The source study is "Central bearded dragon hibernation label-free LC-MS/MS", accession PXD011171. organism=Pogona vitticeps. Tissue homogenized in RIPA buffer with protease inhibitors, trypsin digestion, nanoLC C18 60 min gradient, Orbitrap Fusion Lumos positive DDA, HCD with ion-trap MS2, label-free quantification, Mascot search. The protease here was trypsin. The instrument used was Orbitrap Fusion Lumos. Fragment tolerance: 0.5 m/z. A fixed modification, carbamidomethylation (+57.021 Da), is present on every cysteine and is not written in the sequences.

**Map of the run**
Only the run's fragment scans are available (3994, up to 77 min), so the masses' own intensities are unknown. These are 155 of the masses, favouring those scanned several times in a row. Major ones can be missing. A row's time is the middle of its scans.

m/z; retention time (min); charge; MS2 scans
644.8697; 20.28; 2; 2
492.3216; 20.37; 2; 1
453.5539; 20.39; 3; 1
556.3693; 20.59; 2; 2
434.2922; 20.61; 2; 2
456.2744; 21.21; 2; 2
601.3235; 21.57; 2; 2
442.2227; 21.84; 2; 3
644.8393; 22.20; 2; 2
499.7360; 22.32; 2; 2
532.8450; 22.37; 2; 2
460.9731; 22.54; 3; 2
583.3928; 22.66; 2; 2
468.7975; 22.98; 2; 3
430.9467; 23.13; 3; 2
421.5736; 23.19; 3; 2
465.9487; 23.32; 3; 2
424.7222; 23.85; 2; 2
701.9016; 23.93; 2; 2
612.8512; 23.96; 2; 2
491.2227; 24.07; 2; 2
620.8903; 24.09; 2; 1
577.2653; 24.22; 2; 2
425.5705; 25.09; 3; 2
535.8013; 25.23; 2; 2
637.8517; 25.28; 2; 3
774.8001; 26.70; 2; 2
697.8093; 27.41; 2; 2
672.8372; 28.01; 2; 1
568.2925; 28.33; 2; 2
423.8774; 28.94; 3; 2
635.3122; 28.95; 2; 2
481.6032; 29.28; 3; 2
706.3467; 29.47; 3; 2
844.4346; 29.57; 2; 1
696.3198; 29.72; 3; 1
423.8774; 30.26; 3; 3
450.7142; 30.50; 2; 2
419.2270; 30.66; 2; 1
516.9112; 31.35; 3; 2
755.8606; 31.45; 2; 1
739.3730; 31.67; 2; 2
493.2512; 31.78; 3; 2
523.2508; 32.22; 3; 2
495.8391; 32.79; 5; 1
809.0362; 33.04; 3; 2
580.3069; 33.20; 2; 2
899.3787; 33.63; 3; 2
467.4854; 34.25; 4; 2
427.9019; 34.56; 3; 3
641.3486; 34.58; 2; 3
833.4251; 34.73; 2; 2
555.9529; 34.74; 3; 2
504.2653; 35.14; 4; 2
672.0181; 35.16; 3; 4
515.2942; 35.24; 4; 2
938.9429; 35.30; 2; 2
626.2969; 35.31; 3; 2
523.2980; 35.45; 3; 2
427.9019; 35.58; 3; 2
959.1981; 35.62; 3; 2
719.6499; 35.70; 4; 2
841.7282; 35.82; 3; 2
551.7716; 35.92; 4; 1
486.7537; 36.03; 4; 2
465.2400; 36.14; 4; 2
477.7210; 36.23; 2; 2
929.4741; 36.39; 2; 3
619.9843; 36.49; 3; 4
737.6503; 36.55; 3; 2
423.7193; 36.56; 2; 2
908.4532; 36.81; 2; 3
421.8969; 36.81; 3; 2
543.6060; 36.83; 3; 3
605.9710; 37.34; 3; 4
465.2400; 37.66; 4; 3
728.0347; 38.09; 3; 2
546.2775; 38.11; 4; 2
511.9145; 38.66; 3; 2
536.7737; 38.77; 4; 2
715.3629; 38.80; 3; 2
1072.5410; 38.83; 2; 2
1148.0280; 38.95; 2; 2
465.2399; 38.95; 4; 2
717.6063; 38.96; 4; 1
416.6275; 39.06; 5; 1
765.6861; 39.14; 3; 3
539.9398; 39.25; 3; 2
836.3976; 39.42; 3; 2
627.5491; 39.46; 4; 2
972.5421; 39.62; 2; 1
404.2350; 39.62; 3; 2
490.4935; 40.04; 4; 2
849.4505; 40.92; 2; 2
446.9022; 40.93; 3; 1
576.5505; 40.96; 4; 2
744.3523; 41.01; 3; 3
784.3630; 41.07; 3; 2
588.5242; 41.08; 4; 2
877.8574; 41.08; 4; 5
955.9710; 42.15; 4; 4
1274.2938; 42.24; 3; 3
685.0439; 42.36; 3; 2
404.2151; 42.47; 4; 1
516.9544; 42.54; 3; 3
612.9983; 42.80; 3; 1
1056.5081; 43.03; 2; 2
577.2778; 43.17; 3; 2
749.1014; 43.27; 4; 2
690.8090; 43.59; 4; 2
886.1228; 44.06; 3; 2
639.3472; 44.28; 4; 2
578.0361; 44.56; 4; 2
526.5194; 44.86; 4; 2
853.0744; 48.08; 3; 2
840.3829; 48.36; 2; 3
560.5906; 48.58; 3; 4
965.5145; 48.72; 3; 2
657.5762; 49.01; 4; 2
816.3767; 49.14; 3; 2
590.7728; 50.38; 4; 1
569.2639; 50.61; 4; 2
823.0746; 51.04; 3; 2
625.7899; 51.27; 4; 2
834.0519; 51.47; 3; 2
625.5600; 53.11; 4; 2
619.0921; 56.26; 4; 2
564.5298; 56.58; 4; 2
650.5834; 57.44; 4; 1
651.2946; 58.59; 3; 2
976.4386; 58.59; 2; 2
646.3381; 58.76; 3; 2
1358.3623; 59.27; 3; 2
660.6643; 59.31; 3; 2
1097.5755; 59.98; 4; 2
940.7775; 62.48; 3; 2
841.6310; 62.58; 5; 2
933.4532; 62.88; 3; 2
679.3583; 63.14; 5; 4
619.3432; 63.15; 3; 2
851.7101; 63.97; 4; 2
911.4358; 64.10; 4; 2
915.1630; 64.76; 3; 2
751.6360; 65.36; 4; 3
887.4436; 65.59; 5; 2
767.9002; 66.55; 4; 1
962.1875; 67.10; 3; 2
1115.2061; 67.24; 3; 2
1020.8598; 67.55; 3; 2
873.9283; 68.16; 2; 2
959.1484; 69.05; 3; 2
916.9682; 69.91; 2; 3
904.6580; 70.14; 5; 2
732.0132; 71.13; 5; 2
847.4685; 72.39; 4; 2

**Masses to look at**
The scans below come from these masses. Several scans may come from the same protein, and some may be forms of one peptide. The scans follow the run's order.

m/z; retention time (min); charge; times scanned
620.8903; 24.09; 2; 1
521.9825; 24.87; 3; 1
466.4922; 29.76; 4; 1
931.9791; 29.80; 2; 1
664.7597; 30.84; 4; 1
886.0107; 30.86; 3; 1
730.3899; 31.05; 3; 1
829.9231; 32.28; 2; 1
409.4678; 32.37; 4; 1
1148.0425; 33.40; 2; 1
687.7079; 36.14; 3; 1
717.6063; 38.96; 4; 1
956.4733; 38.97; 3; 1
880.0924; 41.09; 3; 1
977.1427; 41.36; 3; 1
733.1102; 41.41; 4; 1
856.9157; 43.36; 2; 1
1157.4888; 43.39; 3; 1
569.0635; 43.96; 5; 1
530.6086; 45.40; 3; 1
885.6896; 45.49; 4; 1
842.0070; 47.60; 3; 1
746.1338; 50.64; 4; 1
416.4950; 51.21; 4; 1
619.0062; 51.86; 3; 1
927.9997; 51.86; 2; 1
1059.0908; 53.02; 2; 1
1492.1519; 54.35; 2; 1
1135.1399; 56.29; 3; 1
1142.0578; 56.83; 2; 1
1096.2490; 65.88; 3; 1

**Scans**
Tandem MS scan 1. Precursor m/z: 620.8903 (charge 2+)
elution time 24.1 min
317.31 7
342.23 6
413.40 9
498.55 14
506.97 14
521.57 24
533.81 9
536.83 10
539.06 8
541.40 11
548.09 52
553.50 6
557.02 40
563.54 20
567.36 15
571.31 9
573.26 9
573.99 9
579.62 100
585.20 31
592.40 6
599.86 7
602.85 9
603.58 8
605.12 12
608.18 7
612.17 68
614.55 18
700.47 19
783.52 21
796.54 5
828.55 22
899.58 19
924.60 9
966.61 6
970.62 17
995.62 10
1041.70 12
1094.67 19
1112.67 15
Peak assignments: 612.17 -> precursor-H2O++; 548.09 -> b10++; 563.54 -> y10++; 1094.67 -> b10+; 899.58 -> y8+; 506.97 -> y9++; 995.62 -> y9-NH3+; 608.18 -> b6-H2O+; 966.61 -> b9+; 342.23 -> b3+
Proposed peptides:
1. DLIGVQNLLKK - very weak
2. QTSRKIPILGK - very weak

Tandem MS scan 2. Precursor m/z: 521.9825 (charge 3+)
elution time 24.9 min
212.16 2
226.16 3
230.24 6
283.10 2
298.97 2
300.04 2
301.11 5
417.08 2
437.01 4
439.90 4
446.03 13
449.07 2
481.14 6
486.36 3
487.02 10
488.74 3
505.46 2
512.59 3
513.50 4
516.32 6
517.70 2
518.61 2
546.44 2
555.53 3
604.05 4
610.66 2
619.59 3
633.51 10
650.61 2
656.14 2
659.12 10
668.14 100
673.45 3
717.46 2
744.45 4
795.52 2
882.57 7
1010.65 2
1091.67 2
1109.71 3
Peak assignments: 668.14 -> y11++; 446.03 -> b8-H2O++ or y11+++; 659.12 -> y11-H2O++; 882.57 -> y7+; 516.32 -> precursor-H2O+++; 230.24 -> b2+; 619.59 -> y10++; 555.53 -> y9++; 1109.71 -> y9+; 226.16 -> y2-H2O+; 212.16 -> b2-H2O+; 546.44 -> y9-H2O++; 1010.65 -> y8+
Proposed peptides:
1. TKPQVQPEKRKPK - very strong

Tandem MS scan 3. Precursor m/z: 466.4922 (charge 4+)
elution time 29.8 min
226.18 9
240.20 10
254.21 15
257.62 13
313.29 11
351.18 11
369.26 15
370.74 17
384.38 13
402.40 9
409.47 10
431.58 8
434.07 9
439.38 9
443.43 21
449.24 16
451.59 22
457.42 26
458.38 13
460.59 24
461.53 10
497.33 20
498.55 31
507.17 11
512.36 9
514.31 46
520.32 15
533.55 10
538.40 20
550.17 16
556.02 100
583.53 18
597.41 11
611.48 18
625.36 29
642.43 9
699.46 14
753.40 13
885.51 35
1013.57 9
Peak assignments: 556.02 -> y10++; 514.31 -> y4+; 885.51 -> y8+; 498.55 -> y9-H2O++; 625.36 -> b5+; 443.43 -> y8++; 497.33 -> b4+; 611.48 -> b11++; 369.26 -> b3+; 254.21 -> b2+; 699.46 -> y6+; 753.40 -> b6+; 351.18 -> b3-H2O+; 313.29 -> b5++; 507.17 -> y9++; 226.18 -> a2+; 1013.57 -> y9+; 642.43 -> y5+
Proposed peptides:
1. RPDQQQPQGEGKPIER - very strong

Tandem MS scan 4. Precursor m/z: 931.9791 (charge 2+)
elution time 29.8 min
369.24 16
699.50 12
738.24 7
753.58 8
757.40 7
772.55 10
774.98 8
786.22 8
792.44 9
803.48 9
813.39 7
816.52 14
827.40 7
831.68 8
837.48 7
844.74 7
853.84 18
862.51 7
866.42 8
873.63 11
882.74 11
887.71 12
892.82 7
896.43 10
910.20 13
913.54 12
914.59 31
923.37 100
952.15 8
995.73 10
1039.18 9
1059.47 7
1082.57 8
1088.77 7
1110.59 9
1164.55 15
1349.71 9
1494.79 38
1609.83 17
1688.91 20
The same neutral mass as scan 3, at another charge and at about the same time. Recurring here: that scan's b3+, b6+ and y6+.
Peak assignments: 923.37 -> precursor-H2O++; 1494.79 -> y13+; 1688.91 -> b15+; 853.84 -> y15++; 1609.83 -> y14+; 369.24 -> b3+; 1164.55 -> b10+; 699.50 -> y6+; 1349.71 -> b12+; 1110.59 -> y10+; 753.58 -> b6+
Proposed peptides:
1. RPDQQQPQGEGKPIER - strong

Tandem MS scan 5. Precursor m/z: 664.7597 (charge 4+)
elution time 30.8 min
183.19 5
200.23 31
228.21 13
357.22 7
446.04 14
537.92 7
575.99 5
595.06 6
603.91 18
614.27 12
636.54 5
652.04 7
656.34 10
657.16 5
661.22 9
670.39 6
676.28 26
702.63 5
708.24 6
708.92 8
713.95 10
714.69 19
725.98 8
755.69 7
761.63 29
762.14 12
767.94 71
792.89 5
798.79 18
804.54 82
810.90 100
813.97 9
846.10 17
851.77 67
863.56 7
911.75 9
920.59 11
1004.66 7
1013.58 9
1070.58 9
Peak assignments: 804.54 -> y19-H2O+++; 200.23 -> a2+; 761.63 -> y5+ or y18-H2O+++; 676.28 -> y16+++; 603.91 -> b10++ or y9++; 446.04 -> y6++; 228.21 -> b2+; 614.27 -> b5-NH3+ or y14+++; 920.59 -> y14++; 713.95 -> y17+++; 1070.58 -> y17++; 1013.58 -> y16++; 661.22 -> y10++; 911.75 -> y14-H2O++ or y14-NH3++; 863.56 -> y13++; 357.22 -> b3+; 575.99 -> y13+++
Proposed peptides:
1. NLECNGENDCEDNSDERNCRR - very strong

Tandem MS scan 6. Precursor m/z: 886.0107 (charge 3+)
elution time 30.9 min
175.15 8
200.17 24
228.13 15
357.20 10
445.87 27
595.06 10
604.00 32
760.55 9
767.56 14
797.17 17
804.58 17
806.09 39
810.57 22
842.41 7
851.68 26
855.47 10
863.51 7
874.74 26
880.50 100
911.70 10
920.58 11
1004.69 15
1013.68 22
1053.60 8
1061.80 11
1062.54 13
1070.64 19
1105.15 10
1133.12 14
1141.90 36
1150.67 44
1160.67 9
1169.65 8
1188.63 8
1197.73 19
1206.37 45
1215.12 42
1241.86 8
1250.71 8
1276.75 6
Same neutral mass as scan 5, in a different charge state and at about the same time. Shared peaks include that scan's b2+, b3+, y6++, y13++, y14++, y16++ and y17++.
Peak assignments: 1206.37 -> y9+ or b10+; 1150.67 -> y18++; 1215.12 -> y19++; 806.09 -> y12++; 604.00 -> b10++ or y9++; 445.87 -> y6++; 874.74 -> b15-H2O++; 200.17 -> a2+; 1013.68 -> y16++; 810.57 -> y19+++; 1070.64 -> y17++; 228.13 -> b2+; 767.56 -> y18+++; 920.58 -> y14++; 357.20 -> b3+; 175.15 -> y1+; 1241.86 -> b20++; 1188.63 -> y9-H2O+; 863.51 -> y13++
Proposed peptides:
1. NLECNGENDCEDNSDERNCRR - very strong

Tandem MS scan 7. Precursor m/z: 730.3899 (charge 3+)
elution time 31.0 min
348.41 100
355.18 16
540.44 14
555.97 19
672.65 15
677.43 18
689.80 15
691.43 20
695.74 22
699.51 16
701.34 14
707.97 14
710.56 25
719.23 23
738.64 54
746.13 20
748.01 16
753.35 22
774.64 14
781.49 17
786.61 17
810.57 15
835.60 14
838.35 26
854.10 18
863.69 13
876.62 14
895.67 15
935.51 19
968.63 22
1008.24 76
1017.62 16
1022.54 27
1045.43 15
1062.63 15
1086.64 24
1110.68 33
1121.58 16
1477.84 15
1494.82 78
Against scan 4, this peptide measures about 326.20 Da heavier. Recurring here: scan 4's y6+, y10+, y13+ and y15++.
Peak assignments: 348.41 -> b6++; 1494.82 -> y13+; 1008.24 -> b18++; 1110.68 -> y10+; 838.35 -> b15++; 746.13 -> b13++; 555.97 -> y10++; 677.43 -> b6-H2O+; 854.10 -> y15++; 748.01 -> y13++; 699.51 -> y6+; 672.65 -> b12-H2O++ or b18+++; 810.57 -> y7-H2O+; 1477.84 -> y13-NH3+; 540.44 -> b9++; 774.64 -> b14++
Proposed peptides:
1. IGRRPDQQQPQGEGKPIER - strong

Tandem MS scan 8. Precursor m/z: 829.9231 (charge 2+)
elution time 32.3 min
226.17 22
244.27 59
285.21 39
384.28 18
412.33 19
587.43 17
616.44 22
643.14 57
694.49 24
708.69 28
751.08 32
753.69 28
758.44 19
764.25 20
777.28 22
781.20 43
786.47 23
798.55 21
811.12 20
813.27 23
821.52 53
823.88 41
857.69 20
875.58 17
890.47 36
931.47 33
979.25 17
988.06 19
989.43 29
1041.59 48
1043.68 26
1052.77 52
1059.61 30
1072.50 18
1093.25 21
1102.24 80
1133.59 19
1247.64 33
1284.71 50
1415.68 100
Peak assignments: 1415.68 -> b13+; 244.27 -> y2+; 643.14 -> y11++; 1284.71 -> y11+; 1247.64 -> b11+; 931.47 -> y8+; 751.08 -> y13++; 1059.61 -> y9+; 786.47 -> y14++; 226.17 -> y2-H2O+; 1133.59 -> b10+; 412.33 -> y4+; 875.58 -> b8+
Proposed peptides:
1. SASEPKKFEENPAPK - very strong

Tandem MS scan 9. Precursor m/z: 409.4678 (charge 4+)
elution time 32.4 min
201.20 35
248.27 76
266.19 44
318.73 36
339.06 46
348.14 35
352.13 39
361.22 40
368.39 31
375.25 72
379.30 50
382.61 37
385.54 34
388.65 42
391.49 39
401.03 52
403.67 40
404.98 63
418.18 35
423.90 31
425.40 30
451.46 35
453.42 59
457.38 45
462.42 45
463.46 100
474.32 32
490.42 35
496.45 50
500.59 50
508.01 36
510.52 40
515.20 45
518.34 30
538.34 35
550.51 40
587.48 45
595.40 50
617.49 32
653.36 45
Peak assignments: 248.27 -> y2+; 379.30 -> b3+; 500.59 -> y9++; 462.42 -> y4+; 587.48 -> b10++; 266.19 -> b2+
Proposed peptides:
1. HQIKEVTEAHVDTK - very strong

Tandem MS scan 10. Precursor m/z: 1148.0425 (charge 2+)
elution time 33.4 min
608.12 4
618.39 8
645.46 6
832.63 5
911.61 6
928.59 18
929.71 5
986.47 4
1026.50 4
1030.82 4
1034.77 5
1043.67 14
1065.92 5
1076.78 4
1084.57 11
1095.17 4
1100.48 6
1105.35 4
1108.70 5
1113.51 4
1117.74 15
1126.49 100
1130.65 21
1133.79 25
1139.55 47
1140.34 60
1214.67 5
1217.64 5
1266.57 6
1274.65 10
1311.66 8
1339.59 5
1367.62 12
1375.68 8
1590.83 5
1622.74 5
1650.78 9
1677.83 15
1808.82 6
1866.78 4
Peak assignments: 1130.65 -> y12+; 928.59 -> y10+; 1677.83 -> y18+; 1367.62 -> b14+; 1274.65 -> y14+; 1650.78 -> b17+; 1375.68 -> y15+; 618.39 -> b6+; 911.61 -> y10-NH3+; 645.46 -> y7+; 1266.57 -> b13+; 1808.82 -> b19+; 929.71 -> y10+ isotope; 1622.74 -> a17+; 1339.59 -> a14+; 1590.83 -> y17+; 1217.64 -> y13+; 1026.50 -> y22++; 1113.51 -> y12-NH3+
Proposed peptides:
1. SRTGSESSQTGSTTPSVGTGPTGR - strong

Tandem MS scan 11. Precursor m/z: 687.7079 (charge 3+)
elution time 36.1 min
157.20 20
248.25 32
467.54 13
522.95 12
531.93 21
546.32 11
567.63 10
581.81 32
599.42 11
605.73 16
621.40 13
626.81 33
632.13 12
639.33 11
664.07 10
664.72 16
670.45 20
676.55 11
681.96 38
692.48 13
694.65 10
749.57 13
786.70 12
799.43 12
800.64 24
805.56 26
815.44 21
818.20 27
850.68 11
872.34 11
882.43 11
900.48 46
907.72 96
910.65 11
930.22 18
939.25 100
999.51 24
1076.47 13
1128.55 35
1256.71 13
Compared with scan 9, the neutral mass is about 426.26 Da heavier. The peaks in common include that scan's y2+. Shifted by that mass, divided by the ion's charge: scan 9's b2+ to 692.48 (b7+ here), b3+ to 805.56 (b8+ here), b10++ to 800.64 (b15++ here).
Peak assignments: 939.25 -> y17++; 907.72 -> b17++; 900.48 -> y8+; 681.96 -> precursor-H2O+++; 1128.55 -> y10+; 626.81 -> y17+++; 581.81 -> b11++; 248.25 -> y2+; 818.20 -> y14++; 805.56 -> b8+; 999.51 -> y9+; 800.64 -> b15++; 531.93 -> b10++; 157.20 -> a2+; 670.45 -> y6+; 930.22 -> y17-H2O++; 605.73 -> b17+++; 1256.71 -> y11+; 467.54 -> b9++; 749.57 -> y13++; 692.48 -> b7+; 632.13 -> b12++; 522.95 -> b10-H2O++; 799.43 -> y7+; 676.55 -> y12-H2O++; 882.43 -> y15++ or y8-H2O+; 599.42 -> y5+; 910.65 -> y16++; 639.33 -> b18+++; 664.07 -> y18+++
Proposed peptides:
1. ALGGKHQIKEVTEAHVDTK - very strong

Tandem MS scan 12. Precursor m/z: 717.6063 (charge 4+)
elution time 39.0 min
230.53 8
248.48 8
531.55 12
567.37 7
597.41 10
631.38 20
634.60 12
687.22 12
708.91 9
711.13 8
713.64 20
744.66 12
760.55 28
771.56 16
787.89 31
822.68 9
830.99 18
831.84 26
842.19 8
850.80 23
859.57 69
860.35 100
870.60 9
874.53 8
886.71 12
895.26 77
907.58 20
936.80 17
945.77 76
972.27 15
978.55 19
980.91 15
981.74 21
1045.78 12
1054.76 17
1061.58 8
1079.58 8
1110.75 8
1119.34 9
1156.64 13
Peak assignments: 895.26 -> y18++; 945.77 -> y19++; 859.57 -> y17++; 787.89 -> y15++; 760.55 -> b8+; 907.58 -> b9+; 631.38 -> b7+; 978.55 -> b10+; 830.99 -> y16++; 936.80 -> y19-H2O++; 1054.76 -> y21++; 771.56 -> y7+; 972.27 -> y20-H2O++; 1156.64 -> y11+; 634.60 -> y6+; 687.22 -> y13++; 1045.78 -> y21-H2O++; 597.41 -> y18+++; 1119.34 -> y22++; 870.60 -> y8+; 874.53 -> b27+++ or y27-H2O+++; 1061.58 -> b11-H2O+; 1079.58 -> b11+; 248.48 -> y2+
Proposed peptides:
1. TKSASGVEFATAGSSNTDTGKVHGSLETK - very strong

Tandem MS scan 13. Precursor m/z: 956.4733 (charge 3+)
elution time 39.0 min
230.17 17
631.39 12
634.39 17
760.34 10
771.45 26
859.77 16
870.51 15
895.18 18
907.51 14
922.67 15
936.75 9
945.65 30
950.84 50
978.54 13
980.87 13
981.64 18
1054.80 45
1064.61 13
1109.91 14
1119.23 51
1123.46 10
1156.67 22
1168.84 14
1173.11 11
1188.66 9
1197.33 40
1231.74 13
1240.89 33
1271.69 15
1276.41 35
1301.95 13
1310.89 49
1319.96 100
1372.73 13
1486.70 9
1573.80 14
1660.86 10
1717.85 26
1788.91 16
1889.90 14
The same neutral mass as scan 12, in a different charge state and at about the same time. The peaks in common include scan 12's y7+, y8+, y11+, y17++, y18++, y19++, y21++ and y22++.
Peak assignments: 1319.96 -> y27++; 1119.23 -> y22++; 950.84 -> precursor-H2O+++; 1310.89 -> b27++; 1054.80 -> y21++; 1197.33 -> y24++; 1276.41 -> y26++; 1240.89 -> y25++; 945.65 -> y19++; 771.45 -> y7+; 1717.85 -> y17+; 1156.67 -> y11+; 895.18 -> y18++; 230.17 -> b2+; 634.39 -> y6+; 1788.91 -> y18+; 859.77 -> y17++; 1271.69 -> y12+; 870.51 -> y8+; 907.51 -> b9+; 1168.84 -> y23++; 1573.80 -> y15+; 1889.90 -> y19+; 1301.95 -> b27-H2O++; 980.87 -> y20++; 1231.74 -> y25-H2O++; 978.54 -> b10+; 1372.73 -> y13+; 631.39 -> b7+; 760.34 -> b8+; 1660.86 -> y16+; 1486.70 -> y14+
Proposed peptides:
1. TKSASGVEFATAGSSNTDTGKVHGSLETK - very strong

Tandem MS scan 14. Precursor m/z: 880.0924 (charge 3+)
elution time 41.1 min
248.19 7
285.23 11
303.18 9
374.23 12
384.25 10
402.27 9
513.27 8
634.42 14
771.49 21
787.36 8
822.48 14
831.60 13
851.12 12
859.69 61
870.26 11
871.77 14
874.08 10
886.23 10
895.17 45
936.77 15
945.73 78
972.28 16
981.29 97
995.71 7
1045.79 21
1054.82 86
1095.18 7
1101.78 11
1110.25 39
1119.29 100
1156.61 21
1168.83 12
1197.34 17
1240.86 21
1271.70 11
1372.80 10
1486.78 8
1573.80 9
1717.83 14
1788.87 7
Against scan 12, the neutral mass is about 229.14 Da lighter. Recurring here: scan 12's y6+, y7+, y11+, y17++, y18++, y19++, y21++ and y22++. Shifted by that mass: scan 12's b7+ to 402.27 (b5+ here).
Peak assignments: 1119.29 -> y22++; 981.29 -> y20++; 1054.82 -> y21++; 945.73 -> y19++; 859.69 -> y17++; 895.17 -> y18++; 1110.25 -> y22-H2O++; 1045.79 -> y21-H2O++; 1240.86 -> y25++; 771.49 -> y7+; 1156.61 -> y11+; 1197.34 -> y24++; 634.42 -> y6+; 1717.83 -> y17+; 1168.83 -> y23++; 851.12 -> y26+++ or y17-NH3++; 374.23 -> a5+; 285.23 -> b4-H2O+; 1271.70 -> y12+; 384.25 -> b5-H2O+; 1372.80 -> y13+; 874.08 -> precursor-H2O+++; 1573.80 -> y15+; 303.18 -> b4+; 402.27 -> b5+; 787.36 -> y15++; 513.27 -> b6-H2O+; 1486.78 -> y14+; 1788.87 -> y18+; 248.19 -> y2+
Proposed peptides:
1. SASGVEFATAGSSNTDTGKVHGSLETK - very strong

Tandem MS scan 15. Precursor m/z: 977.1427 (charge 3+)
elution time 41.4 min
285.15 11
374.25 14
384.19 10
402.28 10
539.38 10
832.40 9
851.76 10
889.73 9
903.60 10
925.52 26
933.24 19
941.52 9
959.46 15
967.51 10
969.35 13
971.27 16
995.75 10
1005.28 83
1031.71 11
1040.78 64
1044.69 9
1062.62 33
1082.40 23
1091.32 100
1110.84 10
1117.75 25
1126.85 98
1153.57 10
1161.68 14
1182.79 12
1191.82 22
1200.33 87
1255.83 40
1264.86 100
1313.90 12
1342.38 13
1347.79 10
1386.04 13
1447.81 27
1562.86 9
Relative to scan 14, this peptide measures about 291.15 Da heavier. Shared peaks include that scan's b5+. Shifted by that mass: scan 14's y2+ to 539.38 (y4+ here), y6+ to 925.52 (y8+ here), y7+ to 1062.62 (y9+ here), y11+ to 1447.81 (y13+ here), y12+ to 1562.86 (y14+ here).
Peak assignments: 1264.86 -> y24++; 1091.32 -> y21++; 1126.85 -> y22++; 1200.33 -> y23++; 1005.28 -> y19++; 1040.78 -> y20++; 1255.83 -> y24-H2O++; 1062.62 -> y9+; 1447.81 -> y13+; 925.52 -> y8+; 1117.75 -> y22-H2O++; 933.24 -> y17++; 971.27 -> precursor-H2O+++; 1161.68 -> y10+; 374.25 -> a5+; 1386.04 -> y27++; 1031.71 -> b22++ or y20-H2O++; 285.15 -> b4-H2O+; 539.38 -> y4+; 967.51 -> y18-H2O++; 384.19 -> b5-H2O+; 903.60 -> b10-H2O+; 402.28 -> b5+; 1562.86 -> y14+; 1044.69 -> y9-H2O+; 889.73 -> y16++; 832.40 -> b9-H2O+ or y15++
Proposed peptides:
1. SASGVEFATAGSSNTDTGKVHGSLETKYK - very strong

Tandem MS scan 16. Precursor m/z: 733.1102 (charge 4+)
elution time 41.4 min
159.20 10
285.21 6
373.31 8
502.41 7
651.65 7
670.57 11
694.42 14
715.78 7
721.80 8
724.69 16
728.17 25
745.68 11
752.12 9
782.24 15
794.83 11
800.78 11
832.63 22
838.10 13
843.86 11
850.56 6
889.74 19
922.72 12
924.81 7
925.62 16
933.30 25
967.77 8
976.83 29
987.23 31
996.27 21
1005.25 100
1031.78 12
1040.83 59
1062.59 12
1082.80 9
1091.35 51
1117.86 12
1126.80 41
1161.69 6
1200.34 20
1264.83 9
The same neutral mass as scan 15, in a different charge state and at about the same time. The peaks in common include that scan's y16++, y17++, y19++, y20++, y21++, y22++, y23++ and y24++.
Peak assignments: 1005.25 -> y19++; 1040.83 -> y20++; 1091.35 -> y21++; 1126.80 -> y22++; 976.83 -> y18++; 933.30 -> y17++; 832.63 -> y15++; 996.27 -> y19-H2O++; 1200.34 -> y23++; 889.74 -> y16++; 724.69 -> y13++; 925.62 -> y8+ or b20-H2O++; 782.24 -> y14++; 694.42 -> y20+++; 1031.78 -> b22++ or y20-H2O++; 1062.59 -> y9+; 843.86 -> y24+++; 670.57 -> y19+++; 800.78 -> y23+++; 159.20 -> b2+; 1264.83 -> y24++; 967.77 -> y18-H2O++; 651.65 -> y18+++; 285.21 -> b4-H2O+; 1161.69 -> y10+
Proposed peptides:
1. SASGVEFATAGSSNTDTGKVHGSLETKYK - very strong

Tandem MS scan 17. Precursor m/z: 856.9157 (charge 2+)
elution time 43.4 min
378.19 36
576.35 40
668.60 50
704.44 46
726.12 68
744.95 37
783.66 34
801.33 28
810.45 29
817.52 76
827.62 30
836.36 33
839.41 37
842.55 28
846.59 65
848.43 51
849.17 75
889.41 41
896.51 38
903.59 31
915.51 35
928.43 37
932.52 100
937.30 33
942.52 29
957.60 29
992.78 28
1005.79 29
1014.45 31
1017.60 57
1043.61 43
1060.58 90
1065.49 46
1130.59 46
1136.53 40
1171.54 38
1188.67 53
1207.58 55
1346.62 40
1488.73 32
Peak assignments: 932.52 -> y8+; 1060.58 -> y9+; 817.52 -> y7+; 726.12 -> y12++; 1188.67 -> y10+; 668.60 -> y11++; 704.44 -> y6+; 576.35 -> y5+; 896.51 -> b7+; 378.19 -> b3+; 783.66 -> y13++
Proposed peptides:
1. FDDFQKDLKANESR - very strong

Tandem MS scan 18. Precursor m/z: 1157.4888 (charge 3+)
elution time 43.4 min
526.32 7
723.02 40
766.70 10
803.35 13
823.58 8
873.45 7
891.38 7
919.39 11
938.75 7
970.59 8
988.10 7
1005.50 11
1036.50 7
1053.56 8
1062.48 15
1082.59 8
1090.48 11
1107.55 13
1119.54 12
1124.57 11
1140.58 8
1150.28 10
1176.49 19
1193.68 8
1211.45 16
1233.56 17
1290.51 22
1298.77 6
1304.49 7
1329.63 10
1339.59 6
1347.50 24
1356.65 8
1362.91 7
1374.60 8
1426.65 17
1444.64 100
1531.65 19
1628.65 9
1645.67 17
Peak assignments: 1444.64 -> y15+; 723.02 -> y15++; 1347.50 -> y14+; 1290.51 -> y13+; 1531.65 -> y16+; 1176.49 -> y11+; 1233.56 -> y12+; 1426.65 -> y15-H2O+; 1645.67 -> y17+; 1211.45 -> b11+; 1062.48 -> y9+; 1107.55 -> b10-NH3+; 803.35 -> y6+; 1119.54 -> y10+ or b21++; 1005.50 -> y8+ or y20++; 1124.57 -> b10+; 766.70 -> y16++; 1329.63 -> y14-H2O+; 1628.65 -> y17-NH3+; 1356.65 -> b12-H2O+; 1053.56 -> b9+ or b19-H2O++; 1374.60 -> b12+; 970.59 -> b17++; 823.58 -> y17++; 526.32 -> y4+; 1036.50 -> b9-NH3+; 873.45 -> b8-NH3+
Proposed peptides:
1. QKGYNQGNYASYSNSYNSPGGGGGGSDYNYESK - very strong

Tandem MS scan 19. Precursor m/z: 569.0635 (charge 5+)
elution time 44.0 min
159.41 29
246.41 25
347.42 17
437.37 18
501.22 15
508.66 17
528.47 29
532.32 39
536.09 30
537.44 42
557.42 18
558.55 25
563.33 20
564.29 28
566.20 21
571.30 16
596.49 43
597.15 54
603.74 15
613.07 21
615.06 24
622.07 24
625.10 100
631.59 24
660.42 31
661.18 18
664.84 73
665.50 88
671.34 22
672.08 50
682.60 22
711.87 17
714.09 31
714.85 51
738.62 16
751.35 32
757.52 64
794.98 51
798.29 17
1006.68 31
Peak assignments: 665.50 -> y5+; 794.98 -> y20+++; 537.44 -> y4+; 714.09 -> y18+++; 1006.68 -> y17++; 528.47 -> y13+++; 558.55 -> y9++; 615.06 -> y10++; 437.37 -> y7++; 711.87 -> y12++; 347.42 -> b3+
Proposed peptides:
1. DACIIEKGEENCGHLIEAHKACMR - very strong

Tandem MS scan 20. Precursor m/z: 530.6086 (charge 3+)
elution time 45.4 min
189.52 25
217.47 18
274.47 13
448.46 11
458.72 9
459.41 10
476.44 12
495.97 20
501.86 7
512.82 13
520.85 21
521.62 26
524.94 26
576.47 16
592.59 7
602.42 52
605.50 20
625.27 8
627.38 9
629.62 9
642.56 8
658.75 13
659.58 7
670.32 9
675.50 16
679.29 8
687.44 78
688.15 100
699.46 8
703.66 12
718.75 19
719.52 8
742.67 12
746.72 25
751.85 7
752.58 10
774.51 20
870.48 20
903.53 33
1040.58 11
Peak assignments: 687.44 -> b6+ or y11++; 602.42 -> y9++; 903.53 -> y7+; 524.94 -> precursor-H2O+++; 520.85 -> y8++; 774.51 -> y6+; 576.47 -> y4+; 675.50 -> y5+; 1040.58 -> y8+; 448.46 -> y3+; 679.29 -> y11-NH3++; 699.46 -> b12-H2O++; 751.85 -> y12++; 501.86 -> y12+++
Proposed peptides:
1. SEGIYHEVVKLCR - very strong

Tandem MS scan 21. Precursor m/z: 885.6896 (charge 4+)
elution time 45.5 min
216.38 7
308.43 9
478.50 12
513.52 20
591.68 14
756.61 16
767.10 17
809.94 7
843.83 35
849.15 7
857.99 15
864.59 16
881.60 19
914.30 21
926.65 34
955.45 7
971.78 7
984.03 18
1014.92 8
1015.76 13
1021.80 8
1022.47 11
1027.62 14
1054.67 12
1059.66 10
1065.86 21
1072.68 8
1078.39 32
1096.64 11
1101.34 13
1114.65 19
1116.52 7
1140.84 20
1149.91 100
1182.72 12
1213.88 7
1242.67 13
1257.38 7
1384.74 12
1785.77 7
Peak assignments: 1149.91 -> y22++; 926.65 -> y9+; 1078.39 -> y31+++ or b21++; 914.30 -> y17++; 1065.86 -> y20++; 513.52 -> y5+; 1140.84 -> y22-H2O++; 881.60 -> precursor-H2O++++; 1114.65 -> b11+; 984.03 -> y28+++; 767.10 -> y22+++; 864.59 -> b9+; 756.61 -> y7+ or b15++; 1027.62 -> b10+; 1101.34 -> y21++; 1242.67 -> b12+; 478.50 -> b5+; 1182.72 -> y11+; 1384.74 -> y13+; 1054.67 -> y10+; 1096.64 -> b11-H2O+; 1059.66 -> y30+++; 308.43 -> b3+; 1021.80 -> y29+++; 1257.38 -> y24++; 1213.88 -> y23++
Proposed peptides:
1. LGHGLLSGEYSKPATSDGEQQSDQKGIQDGIAPR - very strong

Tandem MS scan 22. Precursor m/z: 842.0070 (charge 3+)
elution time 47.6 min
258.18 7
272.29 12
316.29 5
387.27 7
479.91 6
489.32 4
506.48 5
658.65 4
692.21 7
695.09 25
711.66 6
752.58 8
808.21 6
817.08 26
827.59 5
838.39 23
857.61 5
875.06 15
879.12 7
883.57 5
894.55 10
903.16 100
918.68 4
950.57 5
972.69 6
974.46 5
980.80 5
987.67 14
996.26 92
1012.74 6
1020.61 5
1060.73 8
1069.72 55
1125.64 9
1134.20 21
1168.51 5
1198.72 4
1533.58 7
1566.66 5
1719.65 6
Peak assignments: none
Proposed peptides: none found

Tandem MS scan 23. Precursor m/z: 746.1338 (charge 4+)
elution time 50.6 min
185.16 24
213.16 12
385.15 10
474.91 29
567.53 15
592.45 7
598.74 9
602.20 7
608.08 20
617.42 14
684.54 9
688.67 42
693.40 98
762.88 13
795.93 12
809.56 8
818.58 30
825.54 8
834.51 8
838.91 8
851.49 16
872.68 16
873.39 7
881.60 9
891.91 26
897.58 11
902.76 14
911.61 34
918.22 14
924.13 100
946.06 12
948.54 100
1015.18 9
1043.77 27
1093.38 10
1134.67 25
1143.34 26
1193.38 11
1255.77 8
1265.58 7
Peak assignments: 924.13 -> y27+++; 948.54 -> y10+; 688.67 -> y14++ or y8+; 474.91 -> y10++; 1043.77 -> y20++; 1134.67 -> y11+; 185.16 -> a2+; 872.68 -> y25+++; 851.49 -> y9+; 617.42 -> y7+; 762.88 -> y22+++; 795.93 -> y23+++; 213.16 -> b2+; 1193.38 -> y23++; 1093.38 -> y21++; 1015.18 -> y19++; 838.91 -> y24+++; 834.51 -> y9-NH3+
Proposed peptides:
1. VLPGTEVTVGHEEEQGGKWPYAGTAGAIK - very strong

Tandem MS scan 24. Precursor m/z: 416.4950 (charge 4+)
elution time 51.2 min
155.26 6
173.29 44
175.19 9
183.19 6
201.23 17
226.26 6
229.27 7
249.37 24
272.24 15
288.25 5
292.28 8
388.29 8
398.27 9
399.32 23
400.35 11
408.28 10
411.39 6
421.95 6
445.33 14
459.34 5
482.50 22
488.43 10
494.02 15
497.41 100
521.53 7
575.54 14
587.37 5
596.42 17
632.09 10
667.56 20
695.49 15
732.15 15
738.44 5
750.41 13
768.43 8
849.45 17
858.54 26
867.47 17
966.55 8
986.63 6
Peak assignments: 497.41 -> y4+; 173.29 -> a2+; 858.54 -> y7+; 249.37 -> y4++; 667.56 -> y11++; 596.42 -> y5+; 201.23 -> b2+; 272.24 -> y2+; 732.15 -> y12++; 695.49 -> y6+; 494.02 -> y8++; 445.33 -> y11+++; 575.54 -> y9++; 400.35 -> y3+; 632.09 -> y10++; 488.43 -> y12+++; 175.19 -> y1+; 521.53 -> y13+++; 183.19 -> b2-H2O+; 986.63 -> y8+
Proposed peptides:
1. TVEALYKYVVPKPR - very strong

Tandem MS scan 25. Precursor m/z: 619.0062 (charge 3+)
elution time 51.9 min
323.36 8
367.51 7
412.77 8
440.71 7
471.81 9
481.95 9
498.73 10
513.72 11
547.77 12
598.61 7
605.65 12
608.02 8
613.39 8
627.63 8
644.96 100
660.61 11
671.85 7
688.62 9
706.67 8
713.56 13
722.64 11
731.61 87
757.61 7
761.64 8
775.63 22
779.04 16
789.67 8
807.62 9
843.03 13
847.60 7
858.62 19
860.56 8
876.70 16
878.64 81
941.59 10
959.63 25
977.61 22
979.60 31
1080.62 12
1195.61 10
Peak assignments: 731.61 -> y7+; 878.64 -> y8+; 979.60 -> y9+; 959.63 -> b9-H2O+; 775.63 -> b7+; 977.61 -> b9+; 858.62 -> b8-H2O+; 876.70 -> b8+; 779.04 -> y14++; 843.03 -> y15++; 713.56 -> y7-H2O+ or y13-H2O++; 1080.62 -> y10+; 660.61 -> b6+; 722.64 -> y13++; 1195.61 -> y11+; 613.39 -> precursor-H2O+++; 860.56 -> y8-H2O+; 627.63 -> y6-NH3+; 671.85 -> y12++; 598.61 -> y11++; 757.61 -> b7-H2O+
Proposed peptides:
1. GLKLTFDTTFSPNTGKK - very strong

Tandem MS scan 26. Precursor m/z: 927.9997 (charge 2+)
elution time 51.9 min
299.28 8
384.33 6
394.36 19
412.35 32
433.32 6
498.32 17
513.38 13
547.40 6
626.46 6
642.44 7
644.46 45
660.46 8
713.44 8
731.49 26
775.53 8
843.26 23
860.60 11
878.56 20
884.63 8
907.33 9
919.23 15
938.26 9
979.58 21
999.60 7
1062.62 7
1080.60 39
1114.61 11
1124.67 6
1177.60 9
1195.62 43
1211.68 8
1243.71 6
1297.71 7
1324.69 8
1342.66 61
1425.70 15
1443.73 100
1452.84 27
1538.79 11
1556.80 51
Same neutral mass as scan 25, in a different charge state and at about the same time. The peaks in common include scan 25's b6+, b7+, y7+, y8+, y9+, y10+, y11+ and y15++.
Peak assignments: 1443.73 -> y13+; 1342.66 -> y12+; 1556.80 -> y14+; 644.46 -> y6+; 1195.62 -> y11+; 1080.60 -> y10+; 412.35 -> b4+; 731.49 -> y7+; 843.26 -> y15++; 979.58 -> y9+; 878.56 -> y8+; 394.36 -> b4-H2O+; 1425.70 -> y13-H2O+; 919.23 -> precursor-H2O++; 513.38 -> b5+; 860.60 -> y8-H2O+; 1538.79 -> y14-H2O+; 1177.60 -> y11-H2O+; 713.44 -> y7-H2O+ or y13-H2O++; 775.53 -> b7+; 299.28 -> b3+; 1324.69 -> y12-H2O+; 1211.68 -> b11+; 660.46 -> b6+; 1062.62 -> y10-H2O+; 642.44 -> b6-H2O+; 626.46 -> y6-H2O+; 1124.67 -> b10+; 547.40 -> y5+; 433.32 -> y4+; 384.33 -> a4+
Proposed peptides:
1. GLKLTFDTTFSPNTGKK - very strong

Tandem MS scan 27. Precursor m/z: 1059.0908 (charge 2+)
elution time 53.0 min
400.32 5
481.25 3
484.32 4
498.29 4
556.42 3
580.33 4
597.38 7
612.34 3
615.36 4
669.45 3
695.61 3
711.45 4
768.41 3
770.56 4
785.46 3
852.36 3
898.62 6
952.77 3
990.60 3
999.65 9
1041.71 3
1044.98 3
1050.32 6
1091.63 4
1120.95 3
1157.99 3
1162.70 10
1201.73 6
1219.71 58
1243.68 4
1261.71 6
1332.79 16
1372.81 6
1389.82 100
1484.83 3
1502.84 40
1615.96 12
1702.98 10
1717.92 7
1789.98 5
Peak assignments: 1389.82 -> y13+; 1219.71 -> y11+; 1502.84 -> y14+; 1332.79 -> y12+; 1615.96 -> y15+; 1702.98 -> y16+; 1162.70 -> y10+; 999.65 -> y9+; 1717.92 -> b16+; 597.38 -> b6-H2O+; 1372.81 -> y13-NH3+; 1050.32 -> precursor-H2O++; 1789.98 -> y17+; 400.32 -> y4+; 484.32 -> b5-H2O+; 615.36 -> b6+; 711.45 -> b7-NH3+; 770.56 -> y7+; 695.61 -> y13++; 556.42 -> y5+; 768.41 -> b8-NH3+; 952.77 -> y18++; 669.45 -> y6+; 1484.83 -> y14-H2O+; 785.46 -> b8+
Proposed peptides:
1. VNNSSLIGIGYTQTLRPGVK - very strong

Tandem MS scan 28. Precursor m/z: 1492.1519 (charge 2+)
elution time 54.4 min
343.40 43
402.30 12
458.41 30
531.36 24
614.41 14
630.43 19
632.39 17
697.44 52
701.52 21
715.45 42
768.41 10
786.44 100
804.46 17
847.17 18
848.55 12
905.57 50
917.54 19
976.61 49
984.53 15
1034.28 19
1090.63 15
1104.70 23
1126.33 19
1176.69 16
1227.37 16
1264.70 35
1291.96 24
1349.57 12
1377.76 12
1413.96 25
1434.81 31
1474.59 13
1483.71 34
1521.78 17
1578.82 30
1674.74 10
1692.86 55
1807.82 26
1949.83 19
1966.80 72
Peak assignments: none
Proposed peptides: unknown

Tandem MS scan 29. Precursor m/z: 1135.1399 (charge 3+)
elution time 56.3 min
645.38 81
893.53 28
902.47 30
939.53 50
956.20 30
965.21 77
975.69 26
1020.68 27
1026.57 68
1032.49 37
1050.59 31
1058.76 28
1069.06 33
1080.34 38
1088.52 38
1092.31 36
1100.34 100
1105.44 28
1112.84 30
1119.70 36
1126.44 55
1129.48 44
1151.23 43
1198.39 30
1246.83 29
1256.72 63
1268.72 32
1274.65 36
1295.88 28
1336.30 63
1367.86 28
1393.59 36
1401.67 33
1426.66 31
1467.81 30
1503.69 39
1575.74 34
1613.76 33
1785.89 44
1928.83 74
Peak assignments: 645.38 -> y5+; 1336.30 -> y22++; 1129.48 -> precursor-H2O+++; 1785.89 -> y15+; 1151.23 -> y19++; 1032.49 -> b18-H2O++ or y8-NH3+; 1613.76 -> y13+; 1401.67 -> y23++; 893.53 -> y15++ or b7+
Proposed peptides:
1. ACNQQMCPINCQLGDFGSWSECDPCIKK - strong

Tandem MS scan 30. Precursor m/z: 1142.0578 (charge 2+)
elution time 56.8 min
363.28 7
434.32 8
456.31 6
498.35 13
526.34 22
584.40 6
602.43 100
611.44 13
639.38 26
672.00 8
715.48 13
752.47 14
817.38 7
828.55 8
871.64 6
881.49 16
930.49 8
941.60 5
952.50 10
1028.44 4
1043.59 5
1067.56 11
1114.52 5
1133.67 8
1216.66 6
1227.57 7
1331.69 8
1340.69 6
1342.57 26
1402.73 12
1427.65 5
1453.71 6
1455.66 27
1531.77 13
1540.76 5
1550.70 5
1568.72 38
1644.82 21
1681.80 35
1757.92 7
Peak assignments: 602.43 -> y6+; 1568.72 -> b13+; 1681.80 -> b14+; 1455.66 -> b12+; 639.38 -> b5+; 1342.57 -> b11+; 526.34 -> b4+; 1644.82 -> y15+; 881.49 -> b7+; 752.47 -> b6+; 1531.77 -> y14+; 611.44 -> a5+; 498.35 -> a4+; 715.48 -> y7+; 1402.73 -> y13+; 1067.56 -> b9+; 952.50 -> b8+; 1331.69 -> y12+; 828.55 -> y8+; 672.00 -> b11++; 434.32 -> y4+; 1227.57 -> b10+; 1757.92 -> y16+; 363.28 -> y3+; 1216.66 -> y11+; 584.40 -> y6-H2O+; 941.60 -> y9+; 1427.65 -> a12+; 1550.70 -> b13-H2O+; 1540.76 -> a13+
Proposed peptides:
1. LDCHILEADCDILIPAASEK - very strong

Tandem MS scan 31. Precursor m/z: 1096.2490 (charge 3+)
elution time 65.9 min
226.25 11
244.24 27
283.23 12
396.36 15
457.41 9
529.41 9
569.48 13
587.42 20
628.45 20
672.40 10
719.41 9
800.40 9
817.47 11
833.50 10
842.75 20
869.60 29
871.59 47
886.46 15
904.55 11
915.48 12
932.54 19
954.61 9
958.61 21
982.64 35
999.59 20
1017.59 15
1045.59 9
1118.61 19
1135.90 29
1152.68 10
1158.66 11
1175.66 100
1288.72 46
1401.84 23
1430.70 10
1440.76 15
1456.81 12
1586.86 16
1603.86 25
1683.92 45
Peak assignments: 1175.66 -> y11+; 871.59 -> y8+; 1288.72 -> y12+; 1683.92 -> y17+; 1135.90 -> y22++; 244.24 -> y2+; 1603.86 -> b15+; 1401.84 -> y13+; 958.61 -> y9+; 999.59 -> b10-H2O+; 842.75 -> y17++; 1118.61 -> y10+; 1586.86 -> y16+; 1017.59 -> b10+; 886.46 -> b9-H2O+; 1456.81 -> b14+; 904.55 -> b9+; 226.25 -> y2-H2O+; 817.47 -> b8+; 1158.66 -> y11-NH3+; 672.40 -> b7-NH3+; 833.50 -> y17-H2O++; 1430.70 -> y28++; 457.41 -> y4+; 800.40 -> b8-NH3+
Proposed peptides:
1. ALNEGGFQSIPKLTFPGGALIGCSPGFINVPK - strong

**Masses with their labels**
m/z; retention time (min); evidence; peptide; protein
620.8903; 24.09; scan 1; DLIGVQNLLKK (only a guess); -
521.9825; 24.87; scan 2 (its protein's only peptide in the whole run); TKPQVQPEKRKPK; FECH (rests on one peptide)
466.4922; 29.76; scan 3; RPDQQQPQGEGKPIER; SERBP1
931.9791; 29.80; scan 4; RPDQQQPQGEGKPIER; SERBP1
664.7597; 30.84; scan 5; NLECNGENDCEDNSDERNCRR; Complement component C6 (A0ABM5FU14)
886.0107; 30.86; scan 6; NLECNGENDCEDNSDERNCRR; Complement component C6 (A0ABM5FU14)
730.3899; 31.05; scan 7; IGRRPDQQQPQGEGKPIER; SERBP1
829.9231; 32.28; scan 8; SASEPKKFEENPAPK; EIF4B
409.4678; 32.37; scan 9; HQIKEVTEAHVDTK; GATD3
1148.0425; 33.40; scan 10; SRTGSESSQTGSTTPSVGTGPTGR; EIF4B
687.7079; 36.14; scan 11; ALGGKHQIKEVTEAHVDTK; GATD3
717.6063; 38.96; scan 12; TKSASGVEFATAGSSNTDTGKVHGSLETK; VDAC2
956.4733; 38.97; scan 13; TKSASGVEFATAGSSNTDTGKVHGSLETK; VDAC2
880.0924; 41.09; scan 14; SASGVEFATAGSSNTDTGKVHGSLETK; VDAC2
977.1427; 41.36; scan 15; SASGVEFATAGSSNTDTGKVHGSLETKYK; VDAC2
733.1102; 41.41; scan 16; SASGVEFATAGSSNTDTGKVHGSLETKYK; VDAC2
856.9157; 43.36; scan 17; FDDFQKDLKANESR; SPTAN1
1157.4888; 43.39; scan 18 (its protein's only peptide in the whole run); QKGYNQGNYASYSNSYNSPGGGGGGSDYNYESK; ILF3 (rests on one peptide)
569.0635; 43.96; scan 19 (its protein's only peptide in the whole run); DACIIEKGEENCGHLIEAHKACMR; COX17 (rests on one peptide)
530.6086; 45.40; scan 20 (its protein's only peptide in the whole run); SEGIYHEVVKLCR; SMYD1 (rests on one peptide)
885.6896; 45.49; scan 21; LGHGLLSGEYSKPATSDGEQQSDQKGIQDGIAPR; USP5
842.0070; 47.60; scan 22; unassigned; -
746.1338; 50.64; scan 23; VLPGTEVTVGHEEEQGGKWPYAGTAGAIK; GATD3
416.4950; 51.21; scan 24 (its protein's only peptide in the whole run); TVEALYKYVVPKPR; SLC25A3 (rests on one peptide)
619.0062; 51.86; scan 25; GLKLTFDTTFSPNTGKK; VDAC2
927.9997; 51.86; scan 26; GLKLTFDTTFSPNTGKK; VDAC2
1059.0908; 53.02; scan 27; VNNSSLIGIGYTQTLRPGVK; VDAC2
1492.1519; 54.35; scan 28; unassigned; -
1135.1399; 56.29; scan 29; ACNQQMCPINCQLGDFGSWSECDPCIKK; Complement component C6 (A0ABM5FU14)
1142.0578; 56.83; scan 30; LDCHILEADCDILIPAASEK; GLUD1
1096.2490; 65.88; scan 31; ALNEGGFQSIPKLTFPGGALIGCSPGFINVPK; ETFDH

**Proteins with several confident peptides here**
- Scans 3, 4 and 7: 2 peptides of SERPINE1 mRNA-binding protein 1 isoform X1 (SERBP1, A0A6J0TVA7). These scans cover residues 143-161 of its 460 residues.
- Scans 5, 6 and 29: 2 peptides of Complement component C6 (C6, A0ABM5FU14). These scans cover residues 73-100 and 156-176 of its 934 residues.
- Scans 8 and 10: 2 peptides of Eukaryotic translation initiation factor 4B (EIF4B, A0A6J0SHE3). These scans cover residues 417-440 and 585-599 of its 624 residues.
- Scans 9, 11 and 23: 3 peptides of Glutamine amidotransferase-like class 1 domain-containing protein 3, mitochondrial (GATD3, A0ABM5FY16). These scans cover residues 184-231 of its 266 residues.
- Scans 12, 13, 14, 15, 16, 25, 26 and 27: 5 peptides of Non-selective voltage-gated ion channel VDAC2 (VDAC2, A0A6J0TT98). These scans cover residues 70-100, 131-147 and 274-293 of its 320 residues.